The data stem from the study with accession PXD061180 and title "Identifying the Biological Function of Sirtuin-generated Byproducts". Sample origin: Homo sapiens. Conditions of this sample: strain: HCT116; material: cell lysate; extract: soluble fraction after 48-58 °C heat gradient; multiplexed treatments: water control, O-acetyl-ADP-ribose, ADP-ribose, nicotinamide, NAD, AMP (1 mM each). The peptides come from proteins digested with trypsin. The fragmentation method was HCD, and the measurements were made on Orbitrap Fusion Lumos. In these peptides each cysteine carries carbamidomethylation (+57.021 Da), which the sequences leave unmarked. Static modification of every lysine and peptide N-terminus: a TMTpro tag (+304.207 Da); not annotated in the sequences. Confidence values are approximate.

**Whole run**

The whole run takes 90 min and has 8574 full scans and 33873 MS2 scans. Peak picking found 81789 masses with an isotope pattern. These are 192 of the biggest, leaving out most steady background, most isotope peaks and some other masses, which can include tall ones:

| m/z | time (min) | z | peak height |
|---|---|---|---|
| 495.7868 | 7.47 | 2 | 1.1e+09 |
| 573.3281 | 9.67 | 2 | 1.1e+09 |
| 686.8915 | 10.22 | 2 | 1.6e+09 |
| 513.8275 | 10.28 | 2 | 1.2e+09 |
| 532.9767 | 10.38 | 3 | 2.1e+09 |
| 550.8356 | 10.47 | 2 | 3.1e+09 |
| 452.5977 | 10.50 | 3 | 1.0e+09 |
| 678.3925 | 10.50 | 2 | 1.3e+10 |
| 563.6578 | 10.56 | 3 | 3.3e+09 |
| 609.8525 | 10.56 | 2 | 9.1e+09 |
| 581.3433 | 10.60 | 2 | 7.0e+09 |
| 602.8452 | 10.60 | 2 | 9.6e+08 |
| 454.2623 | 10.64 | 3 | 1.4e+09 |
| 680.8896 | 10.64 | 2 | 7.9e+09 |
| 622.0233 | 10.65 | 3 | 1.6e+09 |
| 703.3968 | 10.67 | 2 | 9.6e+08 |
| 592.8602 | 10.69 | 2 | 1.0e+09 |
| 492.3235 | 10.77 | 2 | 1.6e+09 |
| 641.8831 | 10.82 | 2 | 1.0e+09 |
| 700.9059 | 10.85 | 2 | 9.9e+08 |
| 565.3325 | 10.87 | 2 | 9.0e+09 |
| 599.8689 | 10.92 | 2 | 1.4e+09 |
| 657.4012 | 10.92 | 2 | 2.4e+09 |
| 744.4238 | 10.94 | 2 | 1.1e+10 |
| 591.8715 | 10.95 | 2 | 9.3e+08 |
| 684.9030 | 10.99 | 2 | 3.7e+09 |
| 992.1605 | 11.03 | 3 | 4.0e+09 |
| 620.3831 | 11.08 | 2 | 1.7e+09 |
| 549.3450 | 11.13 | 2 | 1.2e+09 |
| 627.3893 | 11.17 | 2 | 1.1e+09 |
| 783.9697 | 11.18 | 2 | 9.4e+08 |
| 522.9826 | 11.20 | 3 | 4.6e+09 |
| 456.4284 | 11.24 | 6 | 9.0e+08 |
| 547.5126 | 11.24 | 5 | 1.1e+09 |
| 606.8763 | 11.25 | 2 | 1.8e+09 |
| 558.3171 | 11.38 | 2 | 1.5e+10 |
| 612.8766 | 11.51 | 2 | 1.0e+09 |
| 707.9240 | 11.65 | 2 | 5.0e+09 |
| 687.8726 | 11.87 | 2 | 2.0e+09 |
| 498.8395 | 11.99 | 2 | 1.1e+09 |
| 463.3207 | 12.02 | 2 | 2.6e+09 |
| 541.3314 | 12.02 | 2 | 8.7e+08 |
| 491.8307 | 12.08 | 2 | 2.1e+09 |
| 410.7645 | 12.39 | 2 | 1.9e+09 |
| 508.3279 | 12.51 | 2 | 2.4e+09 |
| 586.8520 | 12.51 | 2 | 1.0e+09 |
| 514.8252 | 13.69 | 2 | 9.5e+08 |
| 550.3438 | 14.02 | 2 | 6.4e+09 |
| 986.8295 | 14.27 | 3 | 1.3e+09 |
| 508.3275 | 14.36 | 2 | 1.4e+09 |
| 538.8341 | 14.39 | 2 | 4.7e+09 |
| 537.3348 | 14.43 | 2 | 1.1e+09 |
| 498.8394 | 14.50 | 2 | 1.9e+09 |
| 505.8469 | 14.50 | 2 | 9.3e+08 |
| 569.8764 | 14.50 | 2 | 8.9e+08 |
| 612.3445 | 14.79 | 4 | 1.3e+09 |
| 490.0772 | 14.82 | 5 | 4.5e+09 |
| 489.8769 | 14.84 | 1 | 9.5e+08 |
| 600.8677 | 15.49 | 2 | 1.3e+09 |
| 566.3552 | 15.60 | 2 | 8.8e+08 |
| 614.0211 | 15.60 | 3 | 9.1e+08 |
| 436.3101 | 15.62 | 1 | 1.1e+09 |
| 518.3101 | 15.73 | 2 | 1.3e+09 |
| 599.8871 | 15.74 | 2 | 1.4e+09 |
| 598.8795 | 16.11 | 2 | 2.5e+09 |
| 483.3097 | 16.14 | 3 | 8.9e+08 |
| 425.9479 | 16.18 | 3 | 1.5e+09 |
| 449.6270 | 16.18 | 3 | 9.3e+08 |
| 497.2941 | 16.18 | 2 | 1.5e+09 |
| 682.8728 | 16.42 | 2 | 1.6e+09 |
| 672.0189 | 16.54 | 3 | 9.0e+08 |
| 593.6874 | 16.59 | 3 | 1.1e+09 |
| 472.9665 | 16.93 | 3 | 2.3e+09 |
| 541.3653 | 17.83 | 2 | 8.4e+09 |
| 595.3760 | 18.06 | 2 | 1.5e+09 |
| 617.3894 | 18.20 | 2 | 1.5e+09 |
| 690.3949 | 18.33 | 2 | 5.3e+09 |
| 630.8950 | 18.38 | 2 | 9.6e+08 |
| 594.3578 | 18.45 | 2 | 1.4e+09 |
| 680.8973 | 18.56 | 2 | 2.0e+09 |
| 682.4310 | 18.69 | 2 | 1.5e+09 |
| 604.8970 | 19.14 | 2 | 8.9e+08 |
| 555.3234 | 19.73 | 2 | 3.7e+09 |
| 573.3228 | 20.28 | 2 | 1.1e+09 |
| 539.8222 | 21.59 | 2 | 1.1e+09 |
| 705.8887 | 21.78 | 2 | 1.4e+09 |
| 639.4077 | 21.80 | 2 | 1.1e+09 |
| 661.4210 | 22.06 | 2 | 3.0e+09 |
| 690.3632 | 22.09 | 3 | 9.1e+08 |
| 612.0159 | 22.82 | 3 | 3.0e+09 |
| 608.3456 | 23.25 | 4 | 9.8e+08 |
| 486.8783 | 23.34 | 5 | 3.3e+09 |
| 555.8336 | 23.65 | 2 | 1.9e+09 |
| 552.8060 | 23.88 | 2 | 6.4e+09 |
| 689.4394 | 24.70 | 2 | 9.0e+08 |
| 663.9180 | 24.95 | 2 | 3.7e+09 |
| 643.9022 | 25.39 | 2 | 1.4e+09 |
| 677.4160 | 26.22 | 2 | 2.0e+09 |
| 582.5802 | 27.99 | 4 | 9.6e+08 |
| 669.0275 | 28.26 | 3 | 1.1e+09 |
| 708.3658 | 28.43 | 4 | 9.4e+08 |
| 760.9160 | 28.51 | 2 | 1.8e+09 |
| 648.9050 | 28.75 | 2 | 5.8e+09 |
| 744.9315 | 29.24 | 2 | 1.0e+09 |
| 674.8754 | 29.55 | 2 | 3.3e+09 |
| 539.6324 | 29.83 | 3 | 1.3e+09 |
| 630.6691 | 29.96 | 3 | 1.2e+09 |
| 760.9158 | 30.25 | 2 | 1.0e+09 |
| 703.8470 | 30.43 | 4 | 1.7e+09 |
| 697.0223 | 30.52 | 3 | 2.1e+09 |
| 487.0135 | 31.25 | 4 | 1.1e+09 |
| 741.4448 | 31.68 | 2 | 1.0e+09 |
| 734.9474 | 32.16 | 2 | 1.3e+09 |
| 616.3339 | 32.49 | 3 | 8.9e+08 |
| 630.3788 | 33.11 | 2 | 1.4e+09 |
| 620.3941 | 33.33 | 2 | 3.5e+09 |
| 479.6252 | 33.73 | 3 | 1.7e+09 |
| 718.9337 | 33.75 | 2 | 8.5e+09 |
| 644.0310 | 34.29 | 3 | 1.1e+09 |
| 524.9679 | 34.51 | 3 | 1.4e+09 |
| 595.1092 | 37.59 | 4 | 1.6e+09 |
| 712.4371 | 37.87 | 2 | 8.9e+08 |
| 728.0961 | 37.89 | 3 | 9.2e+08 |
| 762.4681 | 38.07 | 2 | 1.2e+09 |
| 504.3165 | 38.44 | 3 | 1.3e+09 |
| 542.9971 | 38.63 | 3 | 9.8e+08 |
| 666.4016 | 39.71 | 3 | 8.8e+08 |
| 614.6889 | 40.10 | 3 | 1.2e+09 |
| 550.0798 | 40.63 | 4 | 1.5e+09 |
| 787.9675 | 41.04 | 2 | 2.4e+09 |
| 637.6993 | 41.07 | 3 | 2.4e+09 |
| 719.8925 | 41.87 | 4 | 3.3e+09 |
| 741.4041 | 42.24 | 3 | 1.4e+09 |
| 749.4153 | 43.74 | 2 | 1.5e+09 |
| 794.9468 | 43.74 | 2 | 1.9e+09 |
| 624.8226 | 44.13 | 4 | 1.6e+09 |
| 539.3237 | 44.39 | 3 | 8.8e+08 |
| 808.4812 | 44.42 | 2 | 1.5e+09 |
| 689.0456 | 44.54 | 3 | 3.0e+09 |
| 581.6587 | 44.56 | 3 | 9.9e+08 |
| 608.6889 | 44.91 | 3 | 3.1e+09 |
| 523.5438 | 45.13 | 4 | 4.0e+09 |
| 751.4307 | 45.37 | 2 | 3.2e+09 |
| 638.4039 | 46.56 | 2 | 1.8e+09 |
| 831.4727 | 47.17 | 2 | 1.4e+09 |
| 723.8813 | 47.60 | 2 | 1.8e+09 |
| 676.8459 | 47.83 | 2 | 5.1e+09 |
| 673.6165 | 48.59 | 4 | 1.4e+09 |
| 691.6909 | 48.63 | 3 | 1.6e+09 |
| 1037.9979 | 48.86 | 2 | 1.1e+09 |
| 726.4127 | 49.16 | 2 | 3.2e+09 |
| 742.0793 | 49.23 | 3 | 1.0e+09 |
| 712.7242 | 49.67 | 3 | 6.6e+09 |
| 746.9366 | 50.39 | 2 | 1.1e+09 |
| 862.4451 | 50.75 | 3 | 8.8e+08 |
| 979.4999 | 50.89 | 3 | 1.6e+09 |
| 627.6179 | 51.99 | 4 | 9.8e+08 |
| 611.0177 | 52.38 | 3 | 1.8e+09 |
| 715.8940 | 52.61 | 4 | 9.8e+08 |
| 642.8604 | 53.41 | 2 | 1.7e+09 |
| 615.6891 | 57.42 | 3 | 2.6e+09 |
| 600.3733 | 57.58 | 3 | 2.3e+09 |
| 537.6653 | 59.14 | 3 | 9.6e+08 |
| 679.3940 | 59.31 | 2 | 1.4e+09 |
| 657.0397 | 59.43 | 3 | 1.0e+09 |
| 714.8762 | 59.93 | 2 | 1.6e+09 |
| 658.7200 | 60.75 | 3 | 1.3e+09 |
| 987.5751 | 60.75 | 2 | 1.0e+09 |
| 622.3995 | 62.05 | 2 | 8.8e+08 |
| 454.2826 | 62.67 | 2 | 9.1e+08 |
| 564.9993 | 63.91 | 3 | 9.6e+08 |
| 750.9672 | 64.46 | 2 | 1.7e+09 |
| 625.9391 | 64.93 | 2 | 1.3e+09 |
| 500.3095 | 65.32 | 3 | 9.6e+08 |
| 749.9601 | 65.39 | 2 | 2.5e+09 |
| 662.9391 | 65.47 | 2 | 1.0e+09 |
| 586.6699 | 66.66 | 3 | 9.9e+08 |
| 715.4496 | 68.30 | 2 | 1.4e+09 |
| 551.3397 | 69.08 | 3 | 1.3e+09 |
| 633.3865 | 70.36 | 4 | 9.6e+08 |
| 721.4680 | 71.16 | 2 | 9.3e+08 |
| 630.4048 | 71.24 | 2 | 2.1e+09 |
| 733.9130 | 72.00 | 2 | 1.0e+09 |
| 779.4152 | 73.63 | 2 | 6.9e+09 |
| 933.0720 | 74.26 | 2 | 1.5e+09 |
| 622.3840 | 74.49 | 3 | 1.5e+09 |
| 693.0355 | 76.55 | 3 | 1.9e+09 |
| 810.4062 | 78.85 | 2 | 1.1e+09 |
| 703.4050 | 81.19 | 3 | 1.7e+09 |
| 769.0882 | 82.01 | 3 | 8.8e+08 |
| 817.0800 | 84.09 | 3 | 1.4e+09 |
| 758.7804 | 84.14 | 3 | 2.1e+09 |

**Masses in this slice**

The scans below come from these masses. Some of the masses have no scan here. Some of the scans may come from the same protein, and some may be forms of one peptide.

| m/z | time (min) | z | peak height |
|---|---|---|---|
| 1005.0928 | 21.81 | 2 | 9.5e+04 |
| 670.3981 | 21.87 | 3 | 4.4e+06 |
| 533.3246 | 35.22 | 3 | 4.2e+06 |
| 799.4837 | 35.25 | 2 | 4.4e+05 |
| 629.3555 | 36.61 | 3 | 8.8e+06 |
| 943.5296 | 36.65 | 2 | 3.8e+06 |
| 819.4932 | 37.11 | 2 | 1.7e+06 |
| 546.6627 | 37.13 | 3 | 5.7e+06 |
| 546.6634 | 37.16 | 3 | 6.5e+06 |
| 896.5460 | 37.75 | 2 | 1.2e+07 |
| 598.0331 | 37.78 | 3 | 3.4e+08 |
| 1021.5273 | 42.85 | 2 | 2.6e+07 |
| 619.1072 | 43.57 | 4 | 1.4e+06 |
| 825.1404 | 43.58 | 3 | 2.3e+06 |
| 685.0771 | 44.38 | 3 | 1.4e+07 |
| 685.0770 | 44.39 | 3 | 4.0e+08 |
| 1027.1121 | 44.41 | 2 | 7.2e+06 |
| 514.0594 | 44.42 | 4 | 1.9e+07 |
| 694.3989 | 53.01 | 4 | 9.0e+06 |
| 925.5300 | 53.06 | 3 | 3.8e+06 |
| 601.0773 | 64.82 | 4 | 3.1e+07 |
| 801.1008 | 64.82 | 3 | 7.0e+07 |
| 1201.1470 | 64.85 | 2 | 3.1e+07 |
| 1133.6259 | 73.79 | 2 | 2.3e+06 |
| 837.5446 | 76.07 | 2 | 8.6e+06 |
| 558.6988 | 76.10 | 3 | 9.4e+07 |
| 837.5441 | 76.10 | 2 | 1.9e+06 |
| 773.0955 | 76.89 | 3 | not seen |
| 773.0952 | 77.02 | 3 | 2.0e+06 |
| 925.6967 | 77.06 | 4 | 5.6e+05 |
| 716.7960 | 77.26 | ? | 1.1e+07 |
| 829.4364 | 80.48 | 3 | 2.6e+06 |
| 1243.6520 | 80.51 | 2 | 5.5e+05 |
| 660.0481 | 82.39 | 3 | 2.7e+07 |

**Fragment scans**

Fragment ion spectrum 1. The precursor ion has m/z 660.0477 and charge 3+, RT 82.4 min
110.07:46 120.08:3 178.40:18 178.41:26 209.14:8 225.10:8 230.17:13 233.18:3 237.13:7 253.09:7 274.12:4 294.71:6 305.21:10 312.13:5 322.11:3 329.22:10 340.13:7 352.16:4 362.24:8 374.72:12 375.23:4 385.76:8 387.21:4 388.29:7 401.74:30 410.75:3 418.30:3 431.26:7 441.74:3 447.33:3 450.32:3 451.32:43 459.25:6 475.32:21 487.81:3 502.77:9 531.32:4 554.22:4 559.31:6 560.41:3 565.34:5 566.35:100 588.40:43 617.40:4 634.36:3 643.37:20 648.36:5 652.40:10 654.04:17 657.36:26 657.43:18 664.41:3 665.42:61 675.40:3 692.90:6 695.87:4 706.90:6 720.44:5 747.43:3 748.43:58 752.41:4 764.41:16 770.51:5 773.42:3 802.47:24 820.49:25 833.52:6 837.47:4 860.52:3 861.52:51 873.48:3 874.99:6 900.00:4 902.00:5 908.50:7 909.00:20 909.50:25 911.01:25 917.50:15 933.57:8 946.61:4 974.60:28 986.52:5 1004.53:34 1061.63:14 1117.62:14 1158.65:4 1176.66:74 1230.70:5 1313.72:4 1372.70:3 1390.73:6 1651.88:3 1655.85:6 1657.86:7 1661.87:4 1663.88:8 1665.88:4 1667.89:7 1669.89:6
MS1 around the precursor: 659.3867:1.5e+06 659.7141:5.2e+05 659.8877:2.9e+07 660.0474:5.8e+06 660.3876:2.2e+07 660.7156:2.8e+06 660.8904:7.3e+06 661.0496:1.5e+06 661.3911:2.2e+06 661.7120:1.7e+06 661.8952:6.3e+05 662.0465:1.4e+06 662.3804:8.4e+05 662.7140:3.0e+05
Peptide call: GLLCLLSDHVDK
Confidence: 0.99
Protein: Glyoxylate reductase/hydroxypyruvate reductase (GRHPR, Q9UBQ7)
Assigned peaks:
m/z 110.07: imm H
m/z 209.14: internal-HV-28
m/z 225.10: internal-DH-28
m/z 237.13: internal-HV
m/z 253.09: internal-DH
m/z 274.12: internal-LC
m/z 305.21: cleaved tag
m/z 322.11: internal-SDH-18
m/z 340.13: internal-SDH
m/z 352.16: internal-DHV
m/z 362.24: b1
m/z 387.21: internal-LLC
m/z 401.74: y4^2+
m/z 447.33: a2
m/z 451.32: y1
m/z 459.25: y5^2+
m/z 475.32: b2
m/z 502.77: y6^2+
m/z 559.31: y7^2+
m/z 560.41: a3
m/z 566.35: y2
m/z 588.40: b3
m/z 648.36: b9-18^2+
m/z 654.04: precursor-18^3+
m/z 657.36: b9^2+
m/z 665.42: y3
m/z 695.87: y9^2+
m/z 706.90: b10^2+
m/z 720.44: a4
m/z 748.43: b4
m/z 752.41: y10^2+
m/z 764.41: b11^2+
m/z 802.47: y4
m/z 833.52: a5
m/z 861.52: b5
m/z 917.50: y5
m/z 946.61: a6
m/z 974.60: b6
m/z 986.52: y6-18
m/z 1004.53: y6
m/z 1061.63: b7
m/z 1117.62: y7
m/z 1158.65: b8-18
m/z 1176.66: b8
m/z 1230.70: y8
m/z 1313.72: b9
m/z 1390.73: y9

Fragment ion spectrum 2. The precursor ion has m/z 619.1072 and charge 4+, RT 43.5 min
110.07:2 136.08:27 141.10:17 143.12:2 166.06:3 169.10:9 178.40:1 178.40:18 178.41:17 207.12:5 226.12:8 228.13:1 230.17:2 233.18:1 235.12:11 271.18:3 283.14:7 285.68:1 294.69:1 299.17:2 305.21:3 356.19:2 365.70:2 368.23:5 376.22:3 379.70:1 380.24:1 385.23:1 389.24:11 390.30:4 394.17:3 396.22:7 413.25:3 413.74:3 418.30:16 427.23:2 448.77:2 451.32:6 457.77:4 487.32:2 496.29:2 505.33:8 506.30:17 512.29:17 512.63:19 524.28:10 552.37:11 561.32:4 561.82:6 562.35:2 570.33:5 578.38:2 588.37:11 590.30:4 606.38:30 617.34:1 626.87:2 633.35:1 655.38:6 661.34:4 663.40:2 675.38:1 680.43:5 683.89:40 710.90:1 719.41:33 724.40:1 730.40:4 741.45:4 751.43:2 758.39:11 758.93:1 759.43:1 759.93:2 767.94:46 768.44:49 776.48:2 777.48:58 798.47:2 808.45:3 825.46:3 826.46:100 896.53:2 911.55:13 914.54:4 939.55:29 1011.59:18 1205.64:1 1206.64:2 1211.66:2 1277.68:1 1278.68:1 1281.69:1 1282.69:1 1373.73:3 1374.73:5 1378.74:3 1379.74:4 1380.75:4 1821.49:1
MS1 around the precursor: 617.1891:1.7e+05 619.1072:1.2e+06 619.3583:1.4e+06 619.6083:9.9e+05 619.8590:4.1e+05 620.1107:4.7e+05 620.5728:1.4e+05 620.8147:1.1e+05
Peptide call: ISTYGLPAGGIQPHPQTK
Confidence: 0.99
Protein: CD2-associated protein (CD2AP, Q9Y5K6)
Assigned peaks:
m/z 110.07: imm H
m/z 136.08: imm Y
m/z 141.10: internal-PA-28
m/z 169.10: internal-PA
m/z 207.12: internal-PH-28
m/z 226.12: internal-QP
m/z 228.13: internal-GGI
m/z 235.12: internal-PH
m/z 283.14: internal-PAGG
m/z 299.17: internal-GIQ
m/z 305.21: cleaved tag
m/z 356.19: internal-GGIQ
m/z 380.24: y4-18^2+
m/z 389.24: y4^2+
m/z 390.30: a1
m/z 396.22: internal-GIQP
m/z 418.30: b1
m/z 448.77: y5-18^2+
m/z 451.32: y1
m/z 457.77: y5^2+
m/z 487.32: b2-18
m/z 505.33: b2
m/z 506.30: y6^2+
m/z 512.29: y12^3+
m/z 512.63: y12^3+ isotope
m/z 524.28: internal-PAGGIQ
m/z 552.37: y2
m/z 561.32: y7-18^2+
m/z 561.82: y7-17^2+
m/z 570.33: y7^2+
m/z 578.38: a3
m/z 588.37: b3-18
m/z 606.38: b3
m/z 626.87: y8^2+
m/z 655.38: y9^2+
m/z 663.40: y3-17
m/z 675.38: y10-17^2+
m/z 680.43: y3
m/z 683.89: y10^2+
m/z 710.90: y11-17^2+
m/z 719.41: y11^2+
m/z 751.43: b4-18
m/z 758.93: y12-18^2+
m/z 759.43: y12-18^2+ isotope
m/z 767.94: y12^2+
m/z 768.44: y12^2+ isotope
m/z 777.48: y4
m/z 798.47: a5
m/z 808.45: b5-18
m/z 826.46: b5
m/z 896.53: y5-18
m/z 911.55: a6
m/z 914.54: y5
m/z 939.55: b6
m/z 1011.59: y6

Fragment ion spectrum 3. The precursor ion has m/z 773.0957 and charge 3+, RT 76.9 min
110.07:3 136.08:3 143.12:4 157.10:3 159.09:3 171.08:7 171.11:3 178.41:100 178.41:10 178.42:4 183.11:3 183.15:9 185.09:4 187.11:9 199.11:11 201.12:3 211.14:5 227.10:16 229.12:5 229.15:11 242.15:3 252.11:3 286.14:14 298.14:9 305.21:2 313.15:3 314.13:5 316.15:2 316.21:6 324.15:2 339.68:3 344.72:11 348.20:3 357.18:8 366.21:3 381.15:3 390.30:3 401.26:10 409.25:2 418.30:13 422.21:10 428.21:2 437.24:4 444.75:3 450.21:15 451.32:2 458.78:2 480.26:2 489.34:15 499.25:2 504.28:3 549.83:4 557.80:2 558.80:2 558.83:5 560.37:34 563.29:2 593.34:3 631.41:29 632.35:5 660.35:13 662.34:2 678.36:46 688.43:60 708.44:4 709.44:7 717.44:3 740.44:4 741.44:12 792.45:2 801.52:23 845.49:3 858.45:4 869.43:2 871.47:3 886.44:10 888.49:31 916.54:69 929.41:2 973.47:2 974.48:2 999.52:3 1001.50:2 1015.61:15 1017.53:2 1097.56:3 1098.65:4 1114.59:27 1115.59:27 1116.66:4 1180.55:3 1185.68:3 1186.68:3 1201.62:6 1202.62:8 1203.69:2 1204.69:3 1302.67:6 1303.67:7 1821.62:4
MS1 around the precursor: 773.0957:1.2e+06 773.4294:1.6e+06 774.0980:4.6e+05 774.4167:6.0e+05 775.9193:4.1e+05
Peptide call: IAAAGLDVTSPEPLPTNHPL
Confidence: 0.99
Protein: Glyoxylate reductase/hydroxypyruvate reductase (GRHPR, Q9UBQ7)
Assigned peaks:
m/z 110.07: imm H
m/z 143.12: internal-GL-28
m/z 157.10: internal-SP-28
m/z 171.11: internal-GL
m/z 183.11: internal-VT-18
m/z 185.09: internal-SP
m/z 199.11: internal-PT
m/z 201.12: internal-VT
m/z 211.14: y2-18
m/z 227.10: internal-PE
m/z 229.12: internal-LD
m/z 229.15: y2
m/z 242.15: internal-AGL
m/z 252.11: internal-NH
m/z 286.14: internal-GLD
m/z 298.14: internal-DVT-18
m/z 305.21: cleaved tag
m/z 313.15: internal-PTN
m/z 314.13: internal-SPE
m/z 316.15: internal-DVT
m/z 324.15: internal-PEP
m/z 339.68: y6^2+
m/z 348.20: y3-18
m/z 357.18: internal-AGLD
m/z 366.21: y3
m/z 390.30: a1
m/z 409.25: internal-PLPT
m/z 418.30: b1
m/z 437.24: internal-PEPL
m/z 444.75: y8^2+
m/z 450.21: internal-PTNH
m/z 480.26: y4
m/z 489.34: b2
m/z 557.80: y10^2+
m/z 560.37: b3
m/z 563.29: y5-18
m/z 631.41: b4
m/z 660.35: y6-18
m/z 678.36: y6
m/z 688.43: b5
m/z 801.52: b6
m/z 871.47: y8-17
m/z 888.49: y8
m/z 916.54: b7
m/z 999.52: y9-18
m/z 1015.61: b8
m/z 1017.53: y9
m/z 1097.56: y10-17
m/z 1098.65: b9-18
m/z 1114.59: y10
m/z 1115.59: y10 isotope
m/z 1116.66: b9
m/z 1185.68: b10-18
m/z 1186.68: b10-18 isotope
m/z 1201.62: y11
m/z 1202.62: y11 isotope
m/z 1203.69: b10
m/z 1204.69: b10 isotope
m/z 1302.67: y12
m/z 1303.67: y12 isotope

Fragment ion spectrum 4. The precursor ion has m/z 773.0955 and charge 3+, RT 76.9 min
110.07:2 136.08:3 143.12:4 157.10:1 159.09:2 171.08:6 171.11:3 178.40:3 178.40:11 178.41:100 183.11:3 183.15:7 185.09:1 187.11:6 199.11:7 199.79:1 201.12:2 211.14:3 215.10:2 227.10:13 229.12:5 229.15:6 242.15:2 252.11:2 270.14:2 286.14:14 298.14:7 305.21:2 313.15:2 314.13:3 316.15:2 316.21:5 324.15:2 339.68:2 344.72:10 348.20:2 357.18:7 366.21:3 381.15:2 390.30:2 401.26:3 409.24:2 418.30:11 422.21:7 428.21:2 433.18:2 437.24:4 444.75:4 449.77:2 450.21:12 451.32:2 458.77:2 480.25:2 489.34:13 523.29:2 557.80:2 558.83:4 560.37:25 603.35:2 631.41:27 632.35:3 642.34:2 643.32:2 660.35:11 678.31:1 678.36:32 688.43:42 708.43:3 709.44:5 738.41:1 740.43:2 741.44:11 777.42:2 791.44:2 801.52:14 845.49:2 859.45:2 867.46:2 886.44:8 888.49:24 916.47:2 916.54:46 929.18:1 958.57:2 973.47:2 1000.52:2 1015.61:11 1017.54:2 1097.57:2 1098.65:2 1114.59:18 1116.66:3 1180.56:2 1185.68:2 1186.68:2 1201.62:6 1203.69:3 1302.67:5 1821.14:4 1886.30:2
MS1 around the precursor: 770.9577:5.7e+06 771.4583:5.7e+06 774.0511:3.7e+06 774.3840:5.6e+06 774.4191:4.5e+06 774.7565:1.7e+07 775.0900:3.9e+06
Same precursor as scan 3 and at about the same time. Shared peaks include scan 3's y6^2+, y8, y8^2+, y9, y10, y10^2+, y11 and y12.
Peptide call: IAAAGLDVTSPEPLPTNHPL
Confidence: 0.99
Protein: Glyoxylate reductase/hydroxypyruvate reductase (GRHPR, Q9UBQ7)
Assigned peaks:
m/z 110.07: imm H
m/z 143.12: internal-GL-28
m/z 157.10: internal-SP-28
m/z 171.11: internal-GL
m/z 183.11: internal-VT-18
m/z 185.09: internal-SP
m/z 187.11: internal-DV-28
m/z 199.11: internal-PT
m/z 201.12: internal-VT
m/z 211.14: y2-18
m/z 215.10: internal-DV
m/z 227.10: internal-PE
m/z 229.12: internal-LD
m/z 229.15: y2
m/z 242.15: internal-AGL
m/z 252.11: internal-NH
m/z 286.14: internal-GLD
m/z 298.14: internal-DVT-18
m/z 305.21: cleaved tag
m/z 313.15: internal-PTN
m/z 314.13: internal-SPE
m/z 316.15: internal-DVT
m/z 324.15: internal-PEP
m/z 339.68: y6^2+
m/z 348.20: y3-18
m/z 357.18: internal-AGLD
m/z 366.21: y3
m/z 390.30: a1
m/z 409.24: internal-PLPT
m/z 418.30: b1
m/z 437.24: internal-PEPL
m/z 444.75: y8^2+
m/z 450.21: internal-PTNH
m/z 480.25: y4
m/z 489.34: b2
m/z 523.29: internal-PLPTN
m/z 557.80: y10^2+
m/z 560.37: b3
m/z 631.41: b4
m/z 660.35: y6-18
m/z 678.36: y6
m/z 688.43: b5
m/z 791.44: y7
m/z 801.52: b6
m/z 888.49: y8
m/z 916.54: b7
m/z 1015.61: b8
m/z 1017.54: y9
m/z 1097.57: y10-17
m/z 1098.65: b9-18
m/z 1114.59: y10
m/z 1116.66: b9
m/z 1185.68: b10-18
m/z 1186.68: b10-18 isotope
m/z 1201.62: y11
m/z 1203.69: b10
m/z 1302.67: y12

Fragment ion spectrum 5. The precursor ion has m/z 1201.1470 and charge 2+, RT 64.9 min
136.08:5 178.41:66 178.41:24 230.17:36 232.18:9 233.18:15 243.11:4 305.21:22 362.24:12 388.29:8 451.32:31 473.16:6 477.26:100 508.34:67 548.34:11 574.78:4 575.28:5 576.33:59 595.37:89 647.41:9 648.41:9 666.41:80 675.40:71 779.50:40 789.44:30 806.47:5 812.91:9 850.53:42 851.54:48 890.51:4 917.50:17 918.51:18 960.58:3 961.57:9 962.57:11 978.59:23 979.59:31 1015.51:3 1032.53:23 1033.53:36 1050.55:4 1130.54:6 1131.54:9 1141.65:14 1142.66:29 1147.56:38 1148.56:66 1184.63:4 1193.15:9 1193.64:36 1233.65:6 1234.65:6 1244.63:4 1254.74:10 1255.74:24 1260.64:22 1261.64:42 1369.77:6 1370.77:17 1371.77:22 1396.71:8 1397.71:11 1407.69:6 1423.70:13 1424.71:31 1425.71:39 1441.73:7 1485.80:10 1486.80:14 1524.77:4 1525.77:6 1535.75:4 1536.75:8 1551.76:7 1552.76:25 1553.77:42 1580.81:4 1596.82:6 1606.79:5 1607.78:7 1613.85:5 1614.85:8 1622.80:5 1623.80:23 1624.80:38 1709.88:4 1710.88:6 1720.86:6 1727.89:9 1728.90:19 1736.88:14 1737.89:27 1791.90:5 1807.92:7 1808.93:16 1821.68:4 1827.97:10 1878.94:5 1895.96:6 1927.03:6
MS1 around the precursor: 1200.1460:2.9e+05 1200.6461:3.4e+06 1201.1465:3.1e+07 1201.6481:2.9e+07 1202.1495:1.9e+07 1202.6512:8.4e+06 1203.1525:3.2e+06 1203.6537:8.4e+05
Peptide call: GDVVNQDDLYQALASGK
Confidence: 0.99
Protein: Glyoxylate reductase/hydroxypyruvate reductase (GRHPR, Q9UBQ7)
Assigned peaks:
m/z 136.08: imm Y
m/z 243.11: internal-NQ
m/z 305.21: cleaved tag
m/z 362.24: b1
m/z 451.32: y1
m/z 473.16: internal-NQDD
m/z 477.26: b2
m/z 508.34: y2
m/z 548.34: a3
m/z 576.33: b3
m/z 595.37: y3
m/z 647.41: a4
m/z 648.41: y4-18
m/z 666.41: y4
m/z 675.40: b4
m/z 779.50: y5
m/z 789.44: b5
m/z 850.53: y6
m/z 917.50: b6
m/z 918.51: b6 isotope
m/z 960.58: y7-18
m/z 961.57: y7-17
m/z 978.59: y7
m/z 1015.51: b7-17
m/z 1032.53: b7
m/z 1130.54: b8-17
m/z 1141.65: y8
m/z 1147.56: b8
m/z 1254.74: y9
m/z 1260.64: b9
m/z 1369.77: y10
m/z 1423.70: b10
m/z 1551.76: b11
m/z 1622.80: b12
m/z 1808.93: y14-17

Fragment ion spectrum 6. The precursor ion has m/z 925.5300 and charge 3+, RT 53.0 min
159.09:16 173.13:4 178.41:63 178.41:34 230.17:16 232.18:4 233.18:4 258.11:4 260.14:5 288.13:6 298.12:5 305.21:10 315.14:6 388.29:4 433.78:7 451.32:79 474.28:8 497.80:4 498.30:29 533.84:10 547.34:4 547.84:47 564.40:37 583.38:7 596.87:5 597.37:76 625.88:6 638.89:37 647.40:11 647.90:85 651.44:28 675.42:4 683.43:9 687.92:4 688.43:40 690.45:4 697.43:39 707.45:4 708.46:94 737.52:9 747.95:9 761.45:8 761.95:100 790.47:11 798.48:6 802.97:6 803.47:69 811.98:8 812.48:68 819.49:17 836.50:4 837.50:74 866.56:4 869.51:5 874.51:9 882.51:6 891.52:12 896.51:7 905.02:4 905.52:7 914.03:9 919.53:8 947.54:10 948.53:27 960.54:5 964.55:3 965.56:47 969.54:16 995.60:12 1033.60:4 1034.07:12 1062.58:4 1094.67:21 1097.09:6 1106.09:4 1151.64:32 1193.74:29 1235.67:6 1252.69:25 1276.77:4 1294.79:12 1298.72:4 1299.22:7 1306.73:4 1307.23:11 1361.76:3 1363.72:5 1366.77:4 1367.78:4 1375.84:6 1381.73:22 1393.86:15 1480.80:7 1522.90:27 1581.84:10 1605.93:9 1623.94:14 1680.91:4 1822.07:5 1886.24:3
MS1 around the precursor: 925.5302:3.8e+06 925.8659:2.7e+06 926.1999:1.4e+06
Peptide call: KEEVVTVETWQEGSLK
Confidence: 0.99
Protein: Glutathione S-transferase P (GSTP1, P09211)
Assigned peaks:
m/z 159.09: imm W
m/z 258.11: internal-QE
m/z 260.14: internal-TW-28
m/z 288.13: internal-TW
m/z 305.21: cleaved tag
m/z 315.14: internal-WQ
m/z 433.78: b2^2+
m/z 451.32: y1
m/z 474.28: y6-18^2+
m/z 498.30: b3^2+
m/z 547.84: b4^2+
m/z 564.40: y2
m/z 597.37: b5^2+
m/z 638.89: b6-18^2+
m/z 647.90: b6^2+
m/z 651.44: y3
m/z 688.43: b7-18^2+
m/z 690.45: y4-18
m/z 697.43: b7^2+
m/z 708.46: y4
m/z 737.52: b1
m/z 761.95: b8^2+
m/z 803.47: b9-18^2+
m/z 812.48: b9^2+
m/z 819.49: y5-18
m/z 837.50: y5
m/z 866.56: b2
m/z 896.51: b10-18^2+
m/z 905.52: b10^2+
m/z 919.53: precursor-18^3+
m/z 947.54: y6-18
m/z 948.53: y6-17
m/z 960.54: b11-18^2+
m/z 965.56: y6
m/z 969.54: b11^2+
m/z 995.60: b3
m/z 1034.07: b12^2+
m/z 1062.58: b13^2+
m/z 1094.67: b4
m/z 1097.09: b14-18^2+
m/z 1106.09: b14^2+
m/z 1151.64: y7
m/z 1193.74: b5
m/z 1252.69: y8
m/z 1276.77: b6-18
m/z 1294.79: b6
m/z 1363.72: y9-18
m/z 1375.84: b7-18
m/z 1381.73: y9
m/z 1393.86: b7
m/z 1480.80: y10
m/z 1522.90: b8
m/z 1581.84: y11
m/z 1605.93: b9-18
m/z 1623.94: b9
m/z 1680.91: y12

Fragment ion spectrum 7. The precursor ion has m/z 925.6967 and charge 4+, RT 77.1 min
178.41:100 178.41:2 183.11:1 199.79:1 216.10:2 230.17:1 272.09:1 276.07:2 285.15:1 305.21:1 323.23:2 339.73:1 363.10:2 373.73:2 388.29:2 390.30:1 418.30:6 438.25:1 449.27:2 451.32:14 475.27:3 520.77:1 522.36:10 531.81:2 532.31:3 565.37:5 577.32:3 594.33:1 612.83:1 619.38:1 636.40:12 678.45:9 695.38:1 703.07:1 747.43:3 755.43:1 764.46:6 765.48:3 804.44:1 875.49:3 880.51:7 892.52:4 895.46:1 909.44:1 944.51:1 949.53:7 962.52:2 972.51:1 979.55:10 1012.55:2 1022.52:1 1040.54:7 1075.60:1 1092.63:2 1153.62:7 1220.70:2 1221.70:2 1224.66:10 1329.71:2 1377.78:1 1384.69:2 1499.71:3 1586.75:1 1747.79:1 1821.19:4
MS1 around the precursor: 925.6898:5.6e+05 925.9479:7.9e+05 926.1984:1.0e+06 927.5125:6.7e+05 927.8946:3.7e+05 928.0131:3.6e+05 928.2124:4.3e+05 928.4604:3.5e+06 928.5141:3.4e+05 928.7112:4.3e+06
Peptide call: IFLSDCLACDSCM[+15.9949]TAEEGVQLSQQNAK
Confidence: 0.99
Protein: Nuclear prelamin A recognition factor (NARF, Q9UHQ1)
Assigned peaks:
m/z 216.10: internal-SQ
m/z 276.07: internal-DC
m/z 285.15: internal-GVQ
m/z 305.21: cleaved tag
m/z 363.10: internal-SDC
m/z 390.30: a1
m/z 418.30: b1
m/z 438.25: y5-17^2+
m/z 451.32: y1
m/z 522.36: y2
m/z 565.37: b2
m/z 619.38: y3-17
m/z 636.40: y3
m/z 678.45: b3
m/z 747.43: y4-17
m/z 764.46: y4
m/z 875.49: y5-17
m/z 880.51: b5
m/z 892.52: y5
m/z 895.46: y14-17^2+
m/z 962.52: y6-17
m/z 979.55: y6
m/z 1012.55: a6
m/z 1040.54: b6
m/z 1075.60: y7-17
m/z 1092.63: y7
m/z 1153.62: b7
m/z 1220.70: y8
m/z 1221.70: y8 isotope
m/z 1224.66: b8
m/z 1384.69: b9
m/z 1499.71: b10
m/z 1586.75: b11

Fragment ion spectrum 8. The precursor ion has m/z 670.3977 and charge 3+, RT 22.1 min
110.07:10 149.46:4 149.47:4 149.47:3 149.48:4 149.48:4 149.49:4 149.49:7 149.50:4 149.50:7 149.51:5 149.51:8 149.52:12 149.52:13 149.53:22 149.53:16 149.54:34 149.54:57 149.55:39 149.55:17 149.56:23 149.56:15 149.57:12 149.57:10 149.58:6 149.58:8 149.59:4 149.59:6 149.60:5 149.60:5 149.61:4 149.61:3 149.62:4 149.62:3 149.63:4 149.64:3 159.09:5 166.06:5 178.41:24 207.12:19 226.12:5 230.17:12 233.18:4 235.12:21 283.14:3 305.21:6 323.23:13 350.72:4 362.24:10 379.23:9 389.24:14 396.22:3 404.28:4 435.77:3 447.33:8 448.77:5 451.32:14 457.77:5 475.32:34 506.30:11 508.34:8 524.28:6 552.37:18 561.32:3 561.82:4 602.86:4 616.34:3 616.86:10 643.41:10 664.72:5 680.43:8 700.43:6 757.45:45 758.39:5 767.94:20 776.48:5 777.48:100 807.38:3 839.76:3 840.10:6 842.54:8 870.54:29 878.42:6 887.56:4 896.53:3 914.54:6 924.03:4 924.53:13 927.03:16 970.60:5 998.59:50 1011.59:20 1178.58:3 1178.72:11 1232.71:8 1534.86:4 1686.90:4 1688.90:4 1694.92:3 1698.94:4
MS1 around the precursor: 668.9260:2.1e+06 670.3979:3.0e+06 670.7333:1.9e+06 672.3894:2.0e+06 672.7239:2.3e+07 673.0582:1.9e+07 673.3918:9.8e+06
Compared with scan 2, this peptide measures about 464.23 Da lighter. The peaks in common include scan 2's y3, y4, y4^2+, y5, y5^2+, y6, y6^2+ and y12^2+. Moved by the same mass: scan 2's b5 to 362.24 (b1 here), b6 to 475.32 (b2 here).
Peptide call: GLPAGGIQPHPQTK
Confidence: 0.99
Protein: CD2-associated protein (CD2AP, Q9Y5K6)
Assigned peaks:
m/z 110.07: imm H
m/z 207.12: internal-PH-28
m/z 226.12: internal-QP
m/z 235.12: internal-PH
m/z 283.14: internal-PAGG
m/z 305.21: cleaved tag
m/z 362.24: b1
m/z 389.24: y4^2+
m/z 396.22: internal-GIQP
m/z 447.33: a2
m/z 448.77: y5-18^2+
m/z 451.32: y1
m/z 457.77: y5^2+
m/z 475.32: b2
m/z 506.30: y6^2+
m/z 524.28: internal-PAGGIQ
m/z 552.37: y2
m/z 561.32: y7-18^2+
m/z 561.82: y7-17^2+
m/z 616.86: b10^2+
m/z 643.41: b4
m/z 664.72: precursor-17^3+
m/z 680.43: y3
m/z 700.43: b5
m/z 757.45: b6
m/z 767.94: y12^2+
m/z 777.48: y4
m/z 842.54: a7
m/z 870.54: b7
m/z 896.53: y5-18
m/z 914.54: y5
m/z 970.60: a8
m/z 998.59: b8
m/z 1011.59: y6
m/z 1232.71: b10
m/z 1534.86: y12

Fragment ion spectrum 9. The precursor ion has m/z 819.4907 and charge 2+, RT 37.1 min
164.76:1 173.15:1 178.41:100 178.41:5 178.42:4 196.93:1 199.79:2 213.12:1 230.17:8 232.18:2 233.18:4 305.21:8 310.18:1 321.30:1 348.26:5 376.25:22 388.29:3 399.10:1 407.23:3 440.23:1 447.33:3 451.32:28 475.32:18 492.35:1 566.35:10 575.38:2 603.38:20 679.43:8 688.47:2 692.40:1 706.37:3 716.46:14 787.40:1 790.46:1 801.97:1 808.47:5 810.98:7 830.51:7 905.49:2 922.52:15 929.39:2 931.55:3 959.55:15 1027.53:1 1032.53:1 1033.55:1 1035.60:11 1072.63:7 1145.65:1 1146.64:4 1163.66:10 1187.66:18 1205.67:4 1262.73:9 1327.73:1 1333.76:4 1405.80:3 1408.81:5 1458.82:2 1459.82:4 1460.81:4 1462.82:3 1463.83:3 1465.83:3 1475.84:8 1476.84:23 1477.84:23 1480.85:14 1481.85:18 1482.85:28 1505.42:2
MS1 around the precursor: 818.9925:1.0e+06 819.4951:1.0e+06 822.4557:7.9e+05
Peptide call: AVQINELDK
Confidence: 0.99
Protein: CD2-associated protein (CD2AP, Q9Y5K6)
Assigned peaks:
m/z 305.21: cleaved tag
m/z 348.26: a1
m/z 376.25: b1
m/z 447.33: a2
m/z 451.32: y1
m/z 475.32: b2
m/z 566.35: y2
m/z 575.38: a3
m/z 603.38: b3
m/z 679.43: y3
m/z 688.47: a4
m/z 716.46: b4
m/z 790.46: y4-18
m/z 808.47: y4
m/z 810.98: precursor-17^2+
m/z 830.51: b5
m/z 905.49: y5-17
m/z 922.52: y5
m/z 931.55: a6
m/z 959.55: b6
m/z 1035.60: y6
m/z 1072.63: b7
m/z 1145.65: y7-18
m/z 1146.64: y7-17
m/z 1163.66: y7
m/z 1187.66: b8
m/z 1262.73: y8

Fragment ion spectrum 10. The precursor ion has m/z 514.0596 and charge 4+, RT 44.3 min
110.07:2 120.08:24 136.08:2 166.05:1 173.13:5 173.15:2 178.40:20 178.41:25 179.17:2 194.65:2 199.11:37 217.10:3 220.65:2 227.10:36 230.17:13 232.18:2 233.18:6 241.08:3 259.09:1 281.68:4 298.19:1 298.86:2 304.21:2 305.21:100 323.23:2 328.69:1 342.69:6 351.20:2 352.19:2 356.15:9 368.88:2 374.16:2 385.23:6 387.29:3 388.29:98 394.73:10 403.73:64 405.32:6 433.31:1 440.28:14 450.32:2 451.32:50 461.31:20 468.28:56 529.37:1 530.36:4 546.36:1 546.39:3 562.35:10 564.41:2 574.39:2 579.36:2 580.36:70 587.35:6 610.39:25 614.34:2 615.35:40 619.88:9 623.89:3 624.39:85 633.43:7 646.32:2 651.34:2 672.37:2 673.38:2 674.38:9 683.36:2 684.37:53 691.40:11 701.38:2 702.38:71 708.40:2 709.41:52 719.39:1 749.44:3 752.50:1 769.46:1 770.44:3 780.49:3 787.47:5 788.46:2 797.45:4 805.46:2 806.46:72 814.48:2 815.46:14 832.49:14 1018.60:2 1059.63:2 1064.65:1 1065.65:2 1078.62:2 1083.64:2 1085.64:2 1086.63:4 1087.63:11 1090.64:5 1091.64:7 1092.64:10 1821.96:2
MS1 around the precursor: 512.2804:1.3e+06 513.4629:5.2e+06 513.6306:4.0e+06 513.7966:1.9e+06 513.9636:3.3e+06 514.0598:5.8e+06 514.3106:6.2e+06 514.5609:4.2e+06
Peptide call: YFSLKPEEK
Confidence: 0.99
Protein: CD2-associated protein (CD2AP, Q9Y5K6)
Assigned peaks:
m/z 120.08: imm F
m/z 136.08: imm Y
m/z 199.11: internal-PE-28
m/z 227.10: internal-PE
m/z 241.08: internal-EE-18
m/z 259.09: internal-EE
m/z 281.68: y2-18^2+
m/z 305.21: cleaved tag
m/z 356.15: internal-PEE
m/z 394.73: y4-18^2+
m/z 403.73: y4^2+
m/z 433.31: y1-18
m/z 440.28: a1
m/z 451.32: y1
m/z 468.28: b1
m/z 530.36: internal-KP
m/z 546.39: internal-LK
m/z 562.35: y2-18
m/z 580.36: y2
m/z 587.35: a2
m/z 615.35: b2
m/z 619.88: y5^2+
m/z 624.39: b5^2+
m/z 633.43: internal-SLK
m/z 674.38: a3
m/z 684.37: b3-18
m/z 691.40: y3-18
m/z 702.38: b3
m/z 709.41: y3
m/z 780.49: internal-FSLK
m/z 787.47: a4
m/z 797.45: b4-18
m/z 806.46: y4
m/z 815.46: b4

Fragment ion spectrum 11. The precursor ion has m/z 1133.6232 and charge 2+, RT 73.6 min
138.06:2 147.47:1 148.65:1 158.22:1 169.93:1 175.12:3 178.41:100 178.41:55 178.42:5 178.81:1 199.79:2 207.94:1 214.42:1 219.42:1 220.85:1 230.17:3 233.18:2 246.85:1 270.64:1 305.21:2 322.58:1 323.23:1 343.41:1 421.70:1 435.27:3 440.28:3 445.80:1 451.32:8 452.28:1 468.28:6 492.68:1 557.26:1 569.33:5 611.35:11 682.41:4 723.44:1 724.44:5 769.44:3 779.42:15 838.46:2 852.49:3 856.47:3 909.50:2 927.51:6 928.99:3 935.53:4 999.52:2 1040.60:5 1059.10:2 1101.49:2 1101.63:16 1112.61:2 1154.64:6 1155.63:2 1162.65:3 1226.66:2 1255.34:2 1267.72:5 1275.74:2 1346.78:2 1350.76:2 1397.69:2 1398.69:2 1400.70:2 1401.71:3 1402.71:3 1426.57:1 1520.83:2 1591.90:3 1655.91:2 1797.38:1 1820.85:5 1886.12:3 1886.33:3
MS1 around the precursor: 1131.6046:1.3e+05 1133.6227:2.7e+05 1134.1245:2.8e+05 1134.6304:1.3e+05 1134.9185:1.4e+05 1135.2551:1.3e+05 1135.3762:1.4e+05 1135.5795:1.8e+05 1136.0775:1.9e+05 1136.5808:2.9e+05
Peptide call: YTISSALNLM[+15.9949]QICK
Confidence: 0.99
Protein: Ribonuclease P protein subunit p30 (RPP30, P78346)
Assigned peaks:
m/z 305.21: cleaved tag
m/z 440.28: a1
m/z 451.32: y1
m/z 468.28: b1
m/z 569.33: b2
m/z 611.35: y2
m/z 682.41: b3
m/z 724.44: y3
m/z 769.44: b4
m/z 838.46: b5-18
m/z 852.49: y4
m/z 856.47: b5
m/z 909.50: b6-18
m/z 927.51: b6
m/z 935.53: y5-64
m/z 1040.60: b7
m/z 1101.63: precursor-64^2+
m/z 1112.61: y6
m/z 1154.64: b8
m/z 1162.65: y7-64
m/z 1226.66: y7
m/z 1267.72: b9
m/z 1275.74: y8-64
m/z 1346.78: y9-64
m/z 1350.76: b10-64
m/z 1591.90: b12-64
m/z 1655.91: b12

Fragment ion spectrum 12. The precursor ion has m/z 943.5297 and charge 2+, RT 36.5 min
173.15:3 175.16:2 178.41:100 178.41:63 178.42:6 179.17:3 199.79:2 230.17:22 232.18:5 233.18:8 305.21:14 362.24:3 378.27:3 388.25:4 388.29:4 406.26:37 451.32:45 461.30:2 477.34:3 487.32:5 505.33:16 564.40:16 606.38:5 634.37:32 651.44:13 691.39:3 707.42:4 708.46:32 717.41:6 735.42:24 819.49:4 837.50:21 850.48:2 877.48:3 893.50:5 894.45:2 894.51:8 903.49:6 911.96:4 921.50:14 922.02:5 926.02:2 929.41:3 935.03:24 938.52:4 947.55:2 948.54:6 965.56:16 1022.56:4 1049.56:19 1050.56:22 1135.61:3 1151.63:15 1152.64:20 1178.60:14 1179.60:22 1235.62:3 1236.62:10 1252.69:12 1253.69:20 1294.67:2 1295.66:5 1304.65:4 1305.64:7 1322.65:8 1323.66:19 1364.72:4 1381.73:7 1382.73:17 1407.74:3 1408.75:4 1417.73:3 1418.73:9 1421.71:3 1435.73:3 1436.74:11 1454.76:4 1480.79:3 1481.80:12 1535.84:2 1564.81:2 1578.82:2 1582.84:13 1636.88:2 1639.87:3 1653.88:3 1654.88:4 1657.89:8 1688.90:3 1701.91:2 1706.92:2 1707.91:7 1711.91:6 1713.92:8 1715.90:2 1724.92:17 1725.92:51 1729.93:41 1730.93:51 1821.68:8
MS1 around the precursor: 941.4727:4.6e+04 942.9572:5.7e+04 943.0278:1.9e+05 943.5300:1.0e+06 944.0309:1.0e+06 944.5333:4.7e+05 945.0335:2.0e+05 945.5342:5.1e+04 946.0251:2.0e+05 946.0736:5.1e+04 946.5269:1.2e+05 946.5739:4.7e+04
Compared with scan 6, the neutral mass is about 888.52 Da lighter. Shared peaks include scan 6's y3, y4, y5, y6, y7, y8, y9 and y10. Moved by the same mass: that scan's b6 to 406.26 (b1 here), b7 to 505.33 (b2 here), b8 to 634.37 (b3 here), b9 to 735.42 (b4 here).
Peptide call: TVETWQEGSLK
Confidence: 0.99
Protein: Glutathione S-transferase P (GSTP1, P09211)
Assigned peaks:
m/z 305.21: cleaved tag
m/z 378.27: a1
m/z 406.26: b1
m/z 451.32: y1
m/z 477.34: a2
m/z 487.32: b2-18
m/z 505.33: b2
m/z 564.40: y2
m/z 606.38: a3
m/z 634.37: b3
m/z 651.44: y3
m/z 707.42: a4
m/z 708.46: y4
m/z 717.41: b4-18
m/z 735.42: b4
m/z 819.49: y5-18
m/z 837.50: y5
m/z 893.50: a5
m/z 903.49: b5-18
m/z 921.50: b5
m/z 947.55: y6-18
m/z 948.54: y6-17
m/z 965.56: y6
m/z 1049.56: b6
m/z 1050.56: b6 isotope
m/z 1151.63: y7
m/z 1152.64: y7 isotope
m/z 1178.60: b7
m/z 1235.62: b8
m/z 1252.69: y8
m/z 1294.67: a9
m/z 1304.65: b9-18
m/z 1322.65: b9
m/z 1381.73: y9
m/z 1407.74: a10
m/z 1408.75: a10 isotope
m/z 1417.73: b10-18
m/z 1435.73: b10
m/z 1480.79: y10

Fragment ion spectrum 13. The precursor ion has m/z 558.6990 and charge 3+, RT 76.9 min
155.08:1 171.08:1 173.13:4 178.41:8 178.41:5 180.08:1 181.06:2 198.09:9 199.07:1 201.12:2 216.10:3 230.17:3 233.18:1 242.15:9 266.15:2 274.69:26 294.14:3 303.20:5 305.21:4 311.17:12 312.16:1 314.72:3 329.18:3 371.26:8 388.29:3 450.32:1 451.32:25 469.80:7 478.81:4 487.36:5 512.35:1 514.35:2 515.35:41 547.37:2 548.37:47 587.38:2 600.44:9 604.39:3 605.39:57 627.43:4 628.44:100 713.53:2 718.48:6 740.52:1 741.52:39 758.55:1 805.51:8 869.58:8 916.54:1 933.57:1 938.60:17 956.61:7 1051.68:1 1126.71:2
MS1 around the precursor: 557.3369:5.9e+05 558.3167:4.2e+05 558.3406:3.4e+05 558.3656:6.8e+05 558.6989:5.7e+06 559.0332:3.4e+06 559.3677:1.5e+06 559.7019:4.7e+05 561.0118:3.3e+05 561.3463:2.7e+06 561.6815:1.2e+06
Peptide call: PLILQSLGPK
Confidence: 0.99
Protein: CD2-associated protein (CD2AP, Q9Y5K6)
Assigned peaks:
m/z 155.08: internal-GP
m/z 173.13: internal-SL-28
m/z 198.09: internal-QS-18
m/z 201.12: internal-SL
m/z 216.10: internal-QS
m/z 242.15: internal-LQ
m/z 274.69: y2^2+
m/z 303.20: y3^2+
m/z 305.21: cleaved tag
m/z 311.17: internal-LQS-18
m/z 329.18: internal-LQS
m/z 451.32: y1
m/z 487.36: a2
m/z 515.35: b2
m/z 548.37: y2
m/z 587.38: y3-18
m/z 600.44: a3
m/z 605.39: y3
m/z 628.44: b3
m/z 713.53: a4
m/z 718.48: y4
m/z 741.52: b4
m/z 805.51: y5
m/z 869.58: b5
m/z 916.54: y6-17
m/z 933.57: y6
m/z 938.60: b6-18
m/z 956.61: b6
m/z 1051.68: b7-18
m/z 1126.71: b8

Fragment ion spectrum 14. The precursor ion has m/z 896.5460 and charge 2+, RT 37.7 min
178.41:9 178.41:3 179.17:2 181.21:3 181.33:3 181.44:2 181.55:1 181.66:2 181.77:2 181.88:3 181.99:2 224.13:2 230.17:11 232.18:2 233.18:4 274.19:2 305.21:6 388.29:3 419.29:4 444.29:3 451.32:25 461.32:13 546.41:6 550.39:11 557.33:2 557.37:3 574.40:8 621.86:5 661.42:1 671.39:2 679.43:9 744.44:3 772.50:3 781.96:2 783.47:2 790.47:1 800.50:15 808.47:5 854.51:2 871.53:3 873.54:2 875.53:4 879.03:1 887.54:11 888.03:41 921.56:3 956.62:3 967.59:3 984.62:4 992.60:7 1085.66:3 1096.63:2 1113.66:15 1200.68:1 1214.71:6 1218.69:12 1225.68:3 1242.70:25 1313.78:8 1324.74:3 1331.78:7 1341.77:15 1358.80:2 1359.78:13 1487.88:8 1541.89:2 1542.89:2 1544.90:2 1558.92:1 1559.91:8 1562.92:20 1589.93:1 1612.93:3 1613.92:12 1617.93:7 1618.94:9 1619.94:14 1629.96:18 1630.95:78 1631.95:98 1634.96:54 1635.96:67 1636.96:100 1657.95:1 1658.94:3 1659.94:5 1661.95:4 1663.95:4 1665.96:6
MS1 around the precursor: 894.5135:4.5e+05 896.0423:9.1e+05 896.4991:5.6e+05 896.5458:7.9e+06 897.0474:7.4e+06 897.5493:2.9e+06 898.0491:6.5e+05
Peptide call: RLPEAIEEVK
Confidence: 0.99
Protein: Glyoxylate reductase/hydroxypyruvate reductase (GRHPR, Q9UBQ7)
Assigned peaks:
m/z 305.21: cleaved tag
m/z 451.32: y1
m/z 461.32: b1
m/z 546.41: a2
m/z 550.39: y2
m/z 557.33: b7^2+
m/z 557.37: b2-17
m/z 574.40: b2
m/z 621.86: b8^2+
m/z 661.42: y3-18
m/z 671.39: b9^2+
m/z 679.43: y3
m/z 772.50: a4
m/z 783.47: b4-17
m/z 790.47: y4-18
m/z 800.50: b4
m/z 808.47: y4
m/z 854.51: b5-17
m/z 871.53: b5
m/z 887.54: precursor-18^2+
m/z 888.03: precursor-17^2+
m/z 921.56: y5
m/z 956.62: a6
m/z 967.59: b6-17
m/z 984.62: b6
m/z 992.60: y6
m/z 1085.66: a7
m/z 1096.63: b7-17
m/z 1113.66: b7
m/z 1200.68: y8-18
m/z 1214.71: a8
m/z 1218.69: y8
m/z 1225.68: b8-17
m/z 1242.70: b8
m/z 1313.78: y9-18
m/z 1324.74: b9-17
m/z 1331.78: y9
m/z 1341.77: b9

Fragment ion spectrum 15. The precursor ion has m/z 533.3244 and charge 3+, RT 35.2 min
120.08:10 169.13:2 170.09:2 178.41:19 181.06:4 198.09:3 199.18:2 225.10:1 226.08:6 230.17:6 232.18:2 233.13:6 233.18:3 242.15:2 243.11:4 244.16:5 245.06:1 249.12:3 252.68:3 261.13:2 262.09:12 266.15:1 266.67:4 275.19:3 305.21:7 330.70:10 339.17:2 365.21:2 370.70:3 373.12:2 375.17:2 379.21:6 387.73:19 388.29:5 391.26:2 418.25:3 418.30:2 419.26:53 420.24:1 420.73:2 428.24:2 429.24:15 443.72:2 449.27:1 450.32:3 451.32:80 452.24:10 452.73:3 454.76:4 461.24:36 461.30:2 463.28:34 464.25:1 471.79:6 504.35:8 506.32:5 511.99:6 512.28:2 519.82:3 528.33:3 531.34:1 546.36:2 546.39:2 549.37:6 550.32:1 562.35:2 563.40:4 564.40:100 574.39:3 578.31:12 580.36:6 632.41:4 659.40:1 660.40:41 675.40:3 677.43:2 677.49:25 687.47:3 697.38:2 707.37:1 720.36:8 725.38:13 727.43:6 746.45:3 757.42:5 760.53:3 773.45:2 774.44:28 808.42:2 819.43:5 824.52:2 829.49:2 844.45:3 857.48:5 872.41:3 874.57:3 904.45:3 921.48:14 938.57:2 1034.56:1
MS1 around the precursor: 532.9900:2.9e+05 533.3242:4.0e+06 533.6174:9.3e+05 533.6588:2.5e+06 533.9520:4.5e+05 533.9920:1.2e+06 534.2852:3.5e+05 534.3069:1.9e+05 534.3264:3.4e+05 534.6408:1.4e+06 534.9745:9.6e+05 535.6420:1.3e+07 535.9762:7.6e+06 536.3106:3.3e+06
Peptide call: NIQNM[+15.9949]ILK
Confidence: 0.99
Protein: Nuclear prelamin A recognition factor (NARF, Q9UHQ1)
Assigned peaks:
m/z 233.13: internal-M[+15.9949]I-28
m/z 242.15: internal-IQ
m/z 243.11: internal-QN
m/z 261.13: internal-M[+15.9949]I
m/z 262.09: internal-NM[+15.9949]
m/z 305.21: cleaved tag
m/z 375.17: internal-NM[+15.9949]I
m/z 391.26: a1
m/z 419.26: b1
m/z 451.32: y1
m/z 504.35: a2
m/z 511.99: precursor-64^3+
m/z 546.39: y2-18
m/z 564.40: y2
m/z 632.41: a3
m/z 660.40: b3
m/z 677.49: y3
m/z 746.45: a4
m/z 757.42: b4-17
m/z 760.53: y4-64
m/z 774.44: b4
m/z 824.52: y4
m/z 857.48: b5-64
m/z 874.57: y5-64
m/z 904.45: b5-17
m/z 921.48: b5
m/z 938.57: y5
m/z 1034.56: b6

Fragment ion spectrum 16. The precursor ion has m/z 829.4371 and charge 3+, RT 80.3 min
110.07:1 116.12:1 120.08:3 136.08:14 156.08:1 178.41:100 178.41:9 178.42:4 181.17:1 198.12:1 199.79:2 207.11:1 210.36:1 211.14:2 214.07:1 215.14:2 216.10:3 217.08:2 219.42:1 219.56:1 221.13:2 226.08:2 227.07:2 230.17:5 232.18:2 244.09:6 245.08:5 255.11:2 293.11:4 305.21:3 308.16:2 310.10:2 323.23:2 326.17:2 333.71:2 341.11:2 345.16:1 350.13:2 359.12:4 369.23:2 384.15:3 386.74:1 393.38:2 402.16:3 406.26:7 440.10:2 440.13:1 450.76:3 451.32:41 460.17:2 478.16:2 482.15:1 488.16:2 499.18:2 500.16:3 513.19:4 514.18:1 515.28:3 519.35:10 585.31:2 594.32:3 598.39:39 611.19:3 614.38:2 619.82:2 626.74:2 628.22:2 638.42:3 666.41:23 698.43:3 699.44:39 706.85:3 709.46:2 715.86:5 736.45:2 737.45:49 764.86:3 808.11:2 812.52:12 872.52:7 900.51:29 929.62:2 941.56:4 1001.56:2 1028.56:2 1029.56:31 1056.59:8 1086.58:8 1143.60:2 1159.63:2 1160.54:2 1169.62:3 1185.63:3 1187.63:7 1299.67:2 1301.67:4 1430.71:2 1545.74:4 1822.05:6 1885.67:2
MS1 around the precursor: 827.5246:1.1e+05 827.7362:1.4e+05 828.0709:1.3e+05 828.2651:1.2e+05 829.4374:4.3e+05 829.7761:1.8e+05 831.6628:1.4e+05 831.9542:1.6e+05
Peptide call: TLFAYEGTNEDELTFK
Confidence: 0.99
Protein: CD2-associated protein (CD2AP, Q9Y5K6)
Assigned peaks:
m/z 120.08: imm F
m/z 136.08: imm Y
m/z 215.14: internal-LT
m/z 216.10: internal-TN
m/z 217.08: internal-ED-28
m/z 226.08: internal-NE-18
m/z 227.07: internal-ED-18
m/z 244.09: internal-NE
m/z 245.08: internal-ED
m/z 293.11: internal-YE
m/z 305.21: cleaved tag
m/z 341.11: internal-NED-18
m/z 350.13: internal-YEG
m/z 359.12: internal-NED
m/z 402.16: internal-EGTN
m/z 406.26: b1
m/z 451.32: y1
m/z 460.17: internal-TNED
m/z 488.16: internal-NEDE
m/z 519.35: b2
m/z 598.39: y2
m/z 638.42: a3
m/z 666.41: b3
m/z 699.44: y3
m/z 709.46: a4
m/z 737.45: b4
m/z 812.52: y4
m/z 872.52: a5
m/z 900.51: b5
m/z 941.56: y5
m/z 1001.56: a6
m/z 1029.56: b6
m/z 1056.59: y6
m/z 1086.58: b7
m/z 1159.63: a8
m/z 1169.62: b8-18
m/z 1185.63: y7
m/z 1187.63: b8
m/z 1299.67: y8
m/z 1301.67: b9
m/z 1430.71: b10
m/z 1545.74: b11

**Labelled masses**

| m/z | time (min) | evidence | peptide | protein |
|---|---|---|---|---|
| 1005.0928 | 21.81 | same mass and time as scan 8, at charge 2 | GLPAGGIQPHPQTK | CD2AP |
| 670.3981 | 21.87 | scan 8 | GLPAGGIQPHPQTK | CD2AP |
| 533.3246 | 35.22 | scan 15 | NIQNM[+15.9949]ILK | NARF |
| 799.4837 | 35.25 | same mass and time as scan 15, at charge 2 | NIQNM[+15.9949]ILK | NARF |
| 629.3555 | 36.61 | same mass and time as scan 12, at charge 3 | TVETWQEGSLK | GSTP1 |
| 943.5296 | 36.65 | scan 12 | TVETWQEGSLK | GSTP1 |
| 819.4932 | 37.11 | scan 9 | AVQINELDK | CD2AP |
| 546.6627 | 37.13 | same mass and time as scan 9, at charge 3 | AVQINELDK | CD2AP |
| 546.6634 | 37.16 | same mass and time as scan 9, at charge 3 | AVQINELDK | CD2AP |
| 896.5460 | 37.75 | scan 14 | RLPEAIEEVK | GRHPR |
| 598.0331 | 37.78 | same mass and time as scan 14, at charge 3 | RLPEAIEEVK | GRHPR |
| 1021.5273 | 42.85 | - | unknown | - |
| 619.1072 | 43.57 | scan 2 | ISTYGLPAGGIQPHPQTK | CD2AP |
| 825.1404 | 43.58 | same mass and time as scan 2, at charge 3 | ISTYGLPAGGIQPHPQTK | CD2AP |
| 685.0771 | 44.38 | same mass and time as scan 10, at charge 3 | YFSLKPEEK | CD2AP |
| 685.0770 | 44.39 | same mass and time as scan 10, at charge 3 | YFSLKPEEK | CD2AP |
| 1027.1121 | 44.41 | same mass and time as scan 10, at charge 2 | YFSLKPEEK | CD2AP |
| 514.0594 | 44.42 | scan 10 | YFSLKPEEK | CD2AP |
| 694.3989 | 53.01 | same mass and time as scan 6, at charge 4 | KEEVVTVETWQEGSLK | GSTP1 |
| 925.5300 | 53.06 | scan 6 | KEEVVTVETWQEGSLK | GSTP1 |
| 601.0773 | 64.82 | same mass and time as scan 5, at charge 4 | GDVVNQDDLYQALASGK | GRHPR |
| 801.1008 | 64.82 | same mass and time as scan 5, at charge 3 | GDVVNQDDLYQALASGK | GRHPR |
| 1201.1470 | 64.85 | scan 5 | GDVVNQDDLYQALASGK | GRHPR |
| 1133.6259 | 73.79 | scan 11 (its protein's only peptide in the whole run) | YTISSALNLM[+15.9949]QICK | RPP30 (rests on one peptide) |
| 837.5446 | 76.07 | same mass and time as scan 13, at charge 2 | PLILQSLGPK | CD2AP |
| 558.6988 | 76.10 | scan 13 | PLILQSLGPK | CD2AP |
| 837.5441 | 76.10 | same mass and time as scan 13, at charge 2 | PLILQSLGPK | CD2AP |
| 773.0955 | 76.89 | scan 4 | IAAAGLDVTSPEPLPTNHPL | GRHPR |
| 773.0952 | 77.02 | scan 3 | IAAAGLDVTSPEPLPTNHPL | GRHPR |
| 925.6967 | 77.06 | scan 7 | IFLSDCLACDSCM[+15.9949]TAEEGVQLSQQNAK | NARF |
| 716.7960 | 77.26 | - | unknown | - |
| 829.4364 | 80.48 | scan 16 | TLFAYEGTNEDELTFK | CD2AP |
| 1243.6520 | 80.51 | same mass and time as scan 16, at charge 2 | TLFAYEGTNEDELTFK | CD2AP |
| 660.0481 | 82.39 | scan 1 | GLLCLLSDHVDK | GRHPR |

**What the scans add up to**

- Scans 1, 3, 4, 5 and 14: 4 peptides of Glyoxylate reductase/hydroxypyruvate reductase (GRHPR, Q9UBQ7). These scans cover residues 54-65, 125-134 and 246-282 of its 328 residues.
- Scans 2, 8, 9, 10, 13 and 16: 6 peptides of CD2-associated protein (CD2AP, Q9Y5K6). These scans cover residues 85-102, 244-253, 276-291, 325-333 and 361-369 of its 639 residues.
- Scans 6 and 12: 2 peptides of Glutathione S-transferase P (GSTP1, P09211). These scans cover residues 30-45 of its 210 residues.
- Scans 7 and 15: 2 peptides of Nuclear prelamin A recognition factor (NARF, Q9UHQ1). These scans cover residues 48-74 and 351-358 of its 456 residues.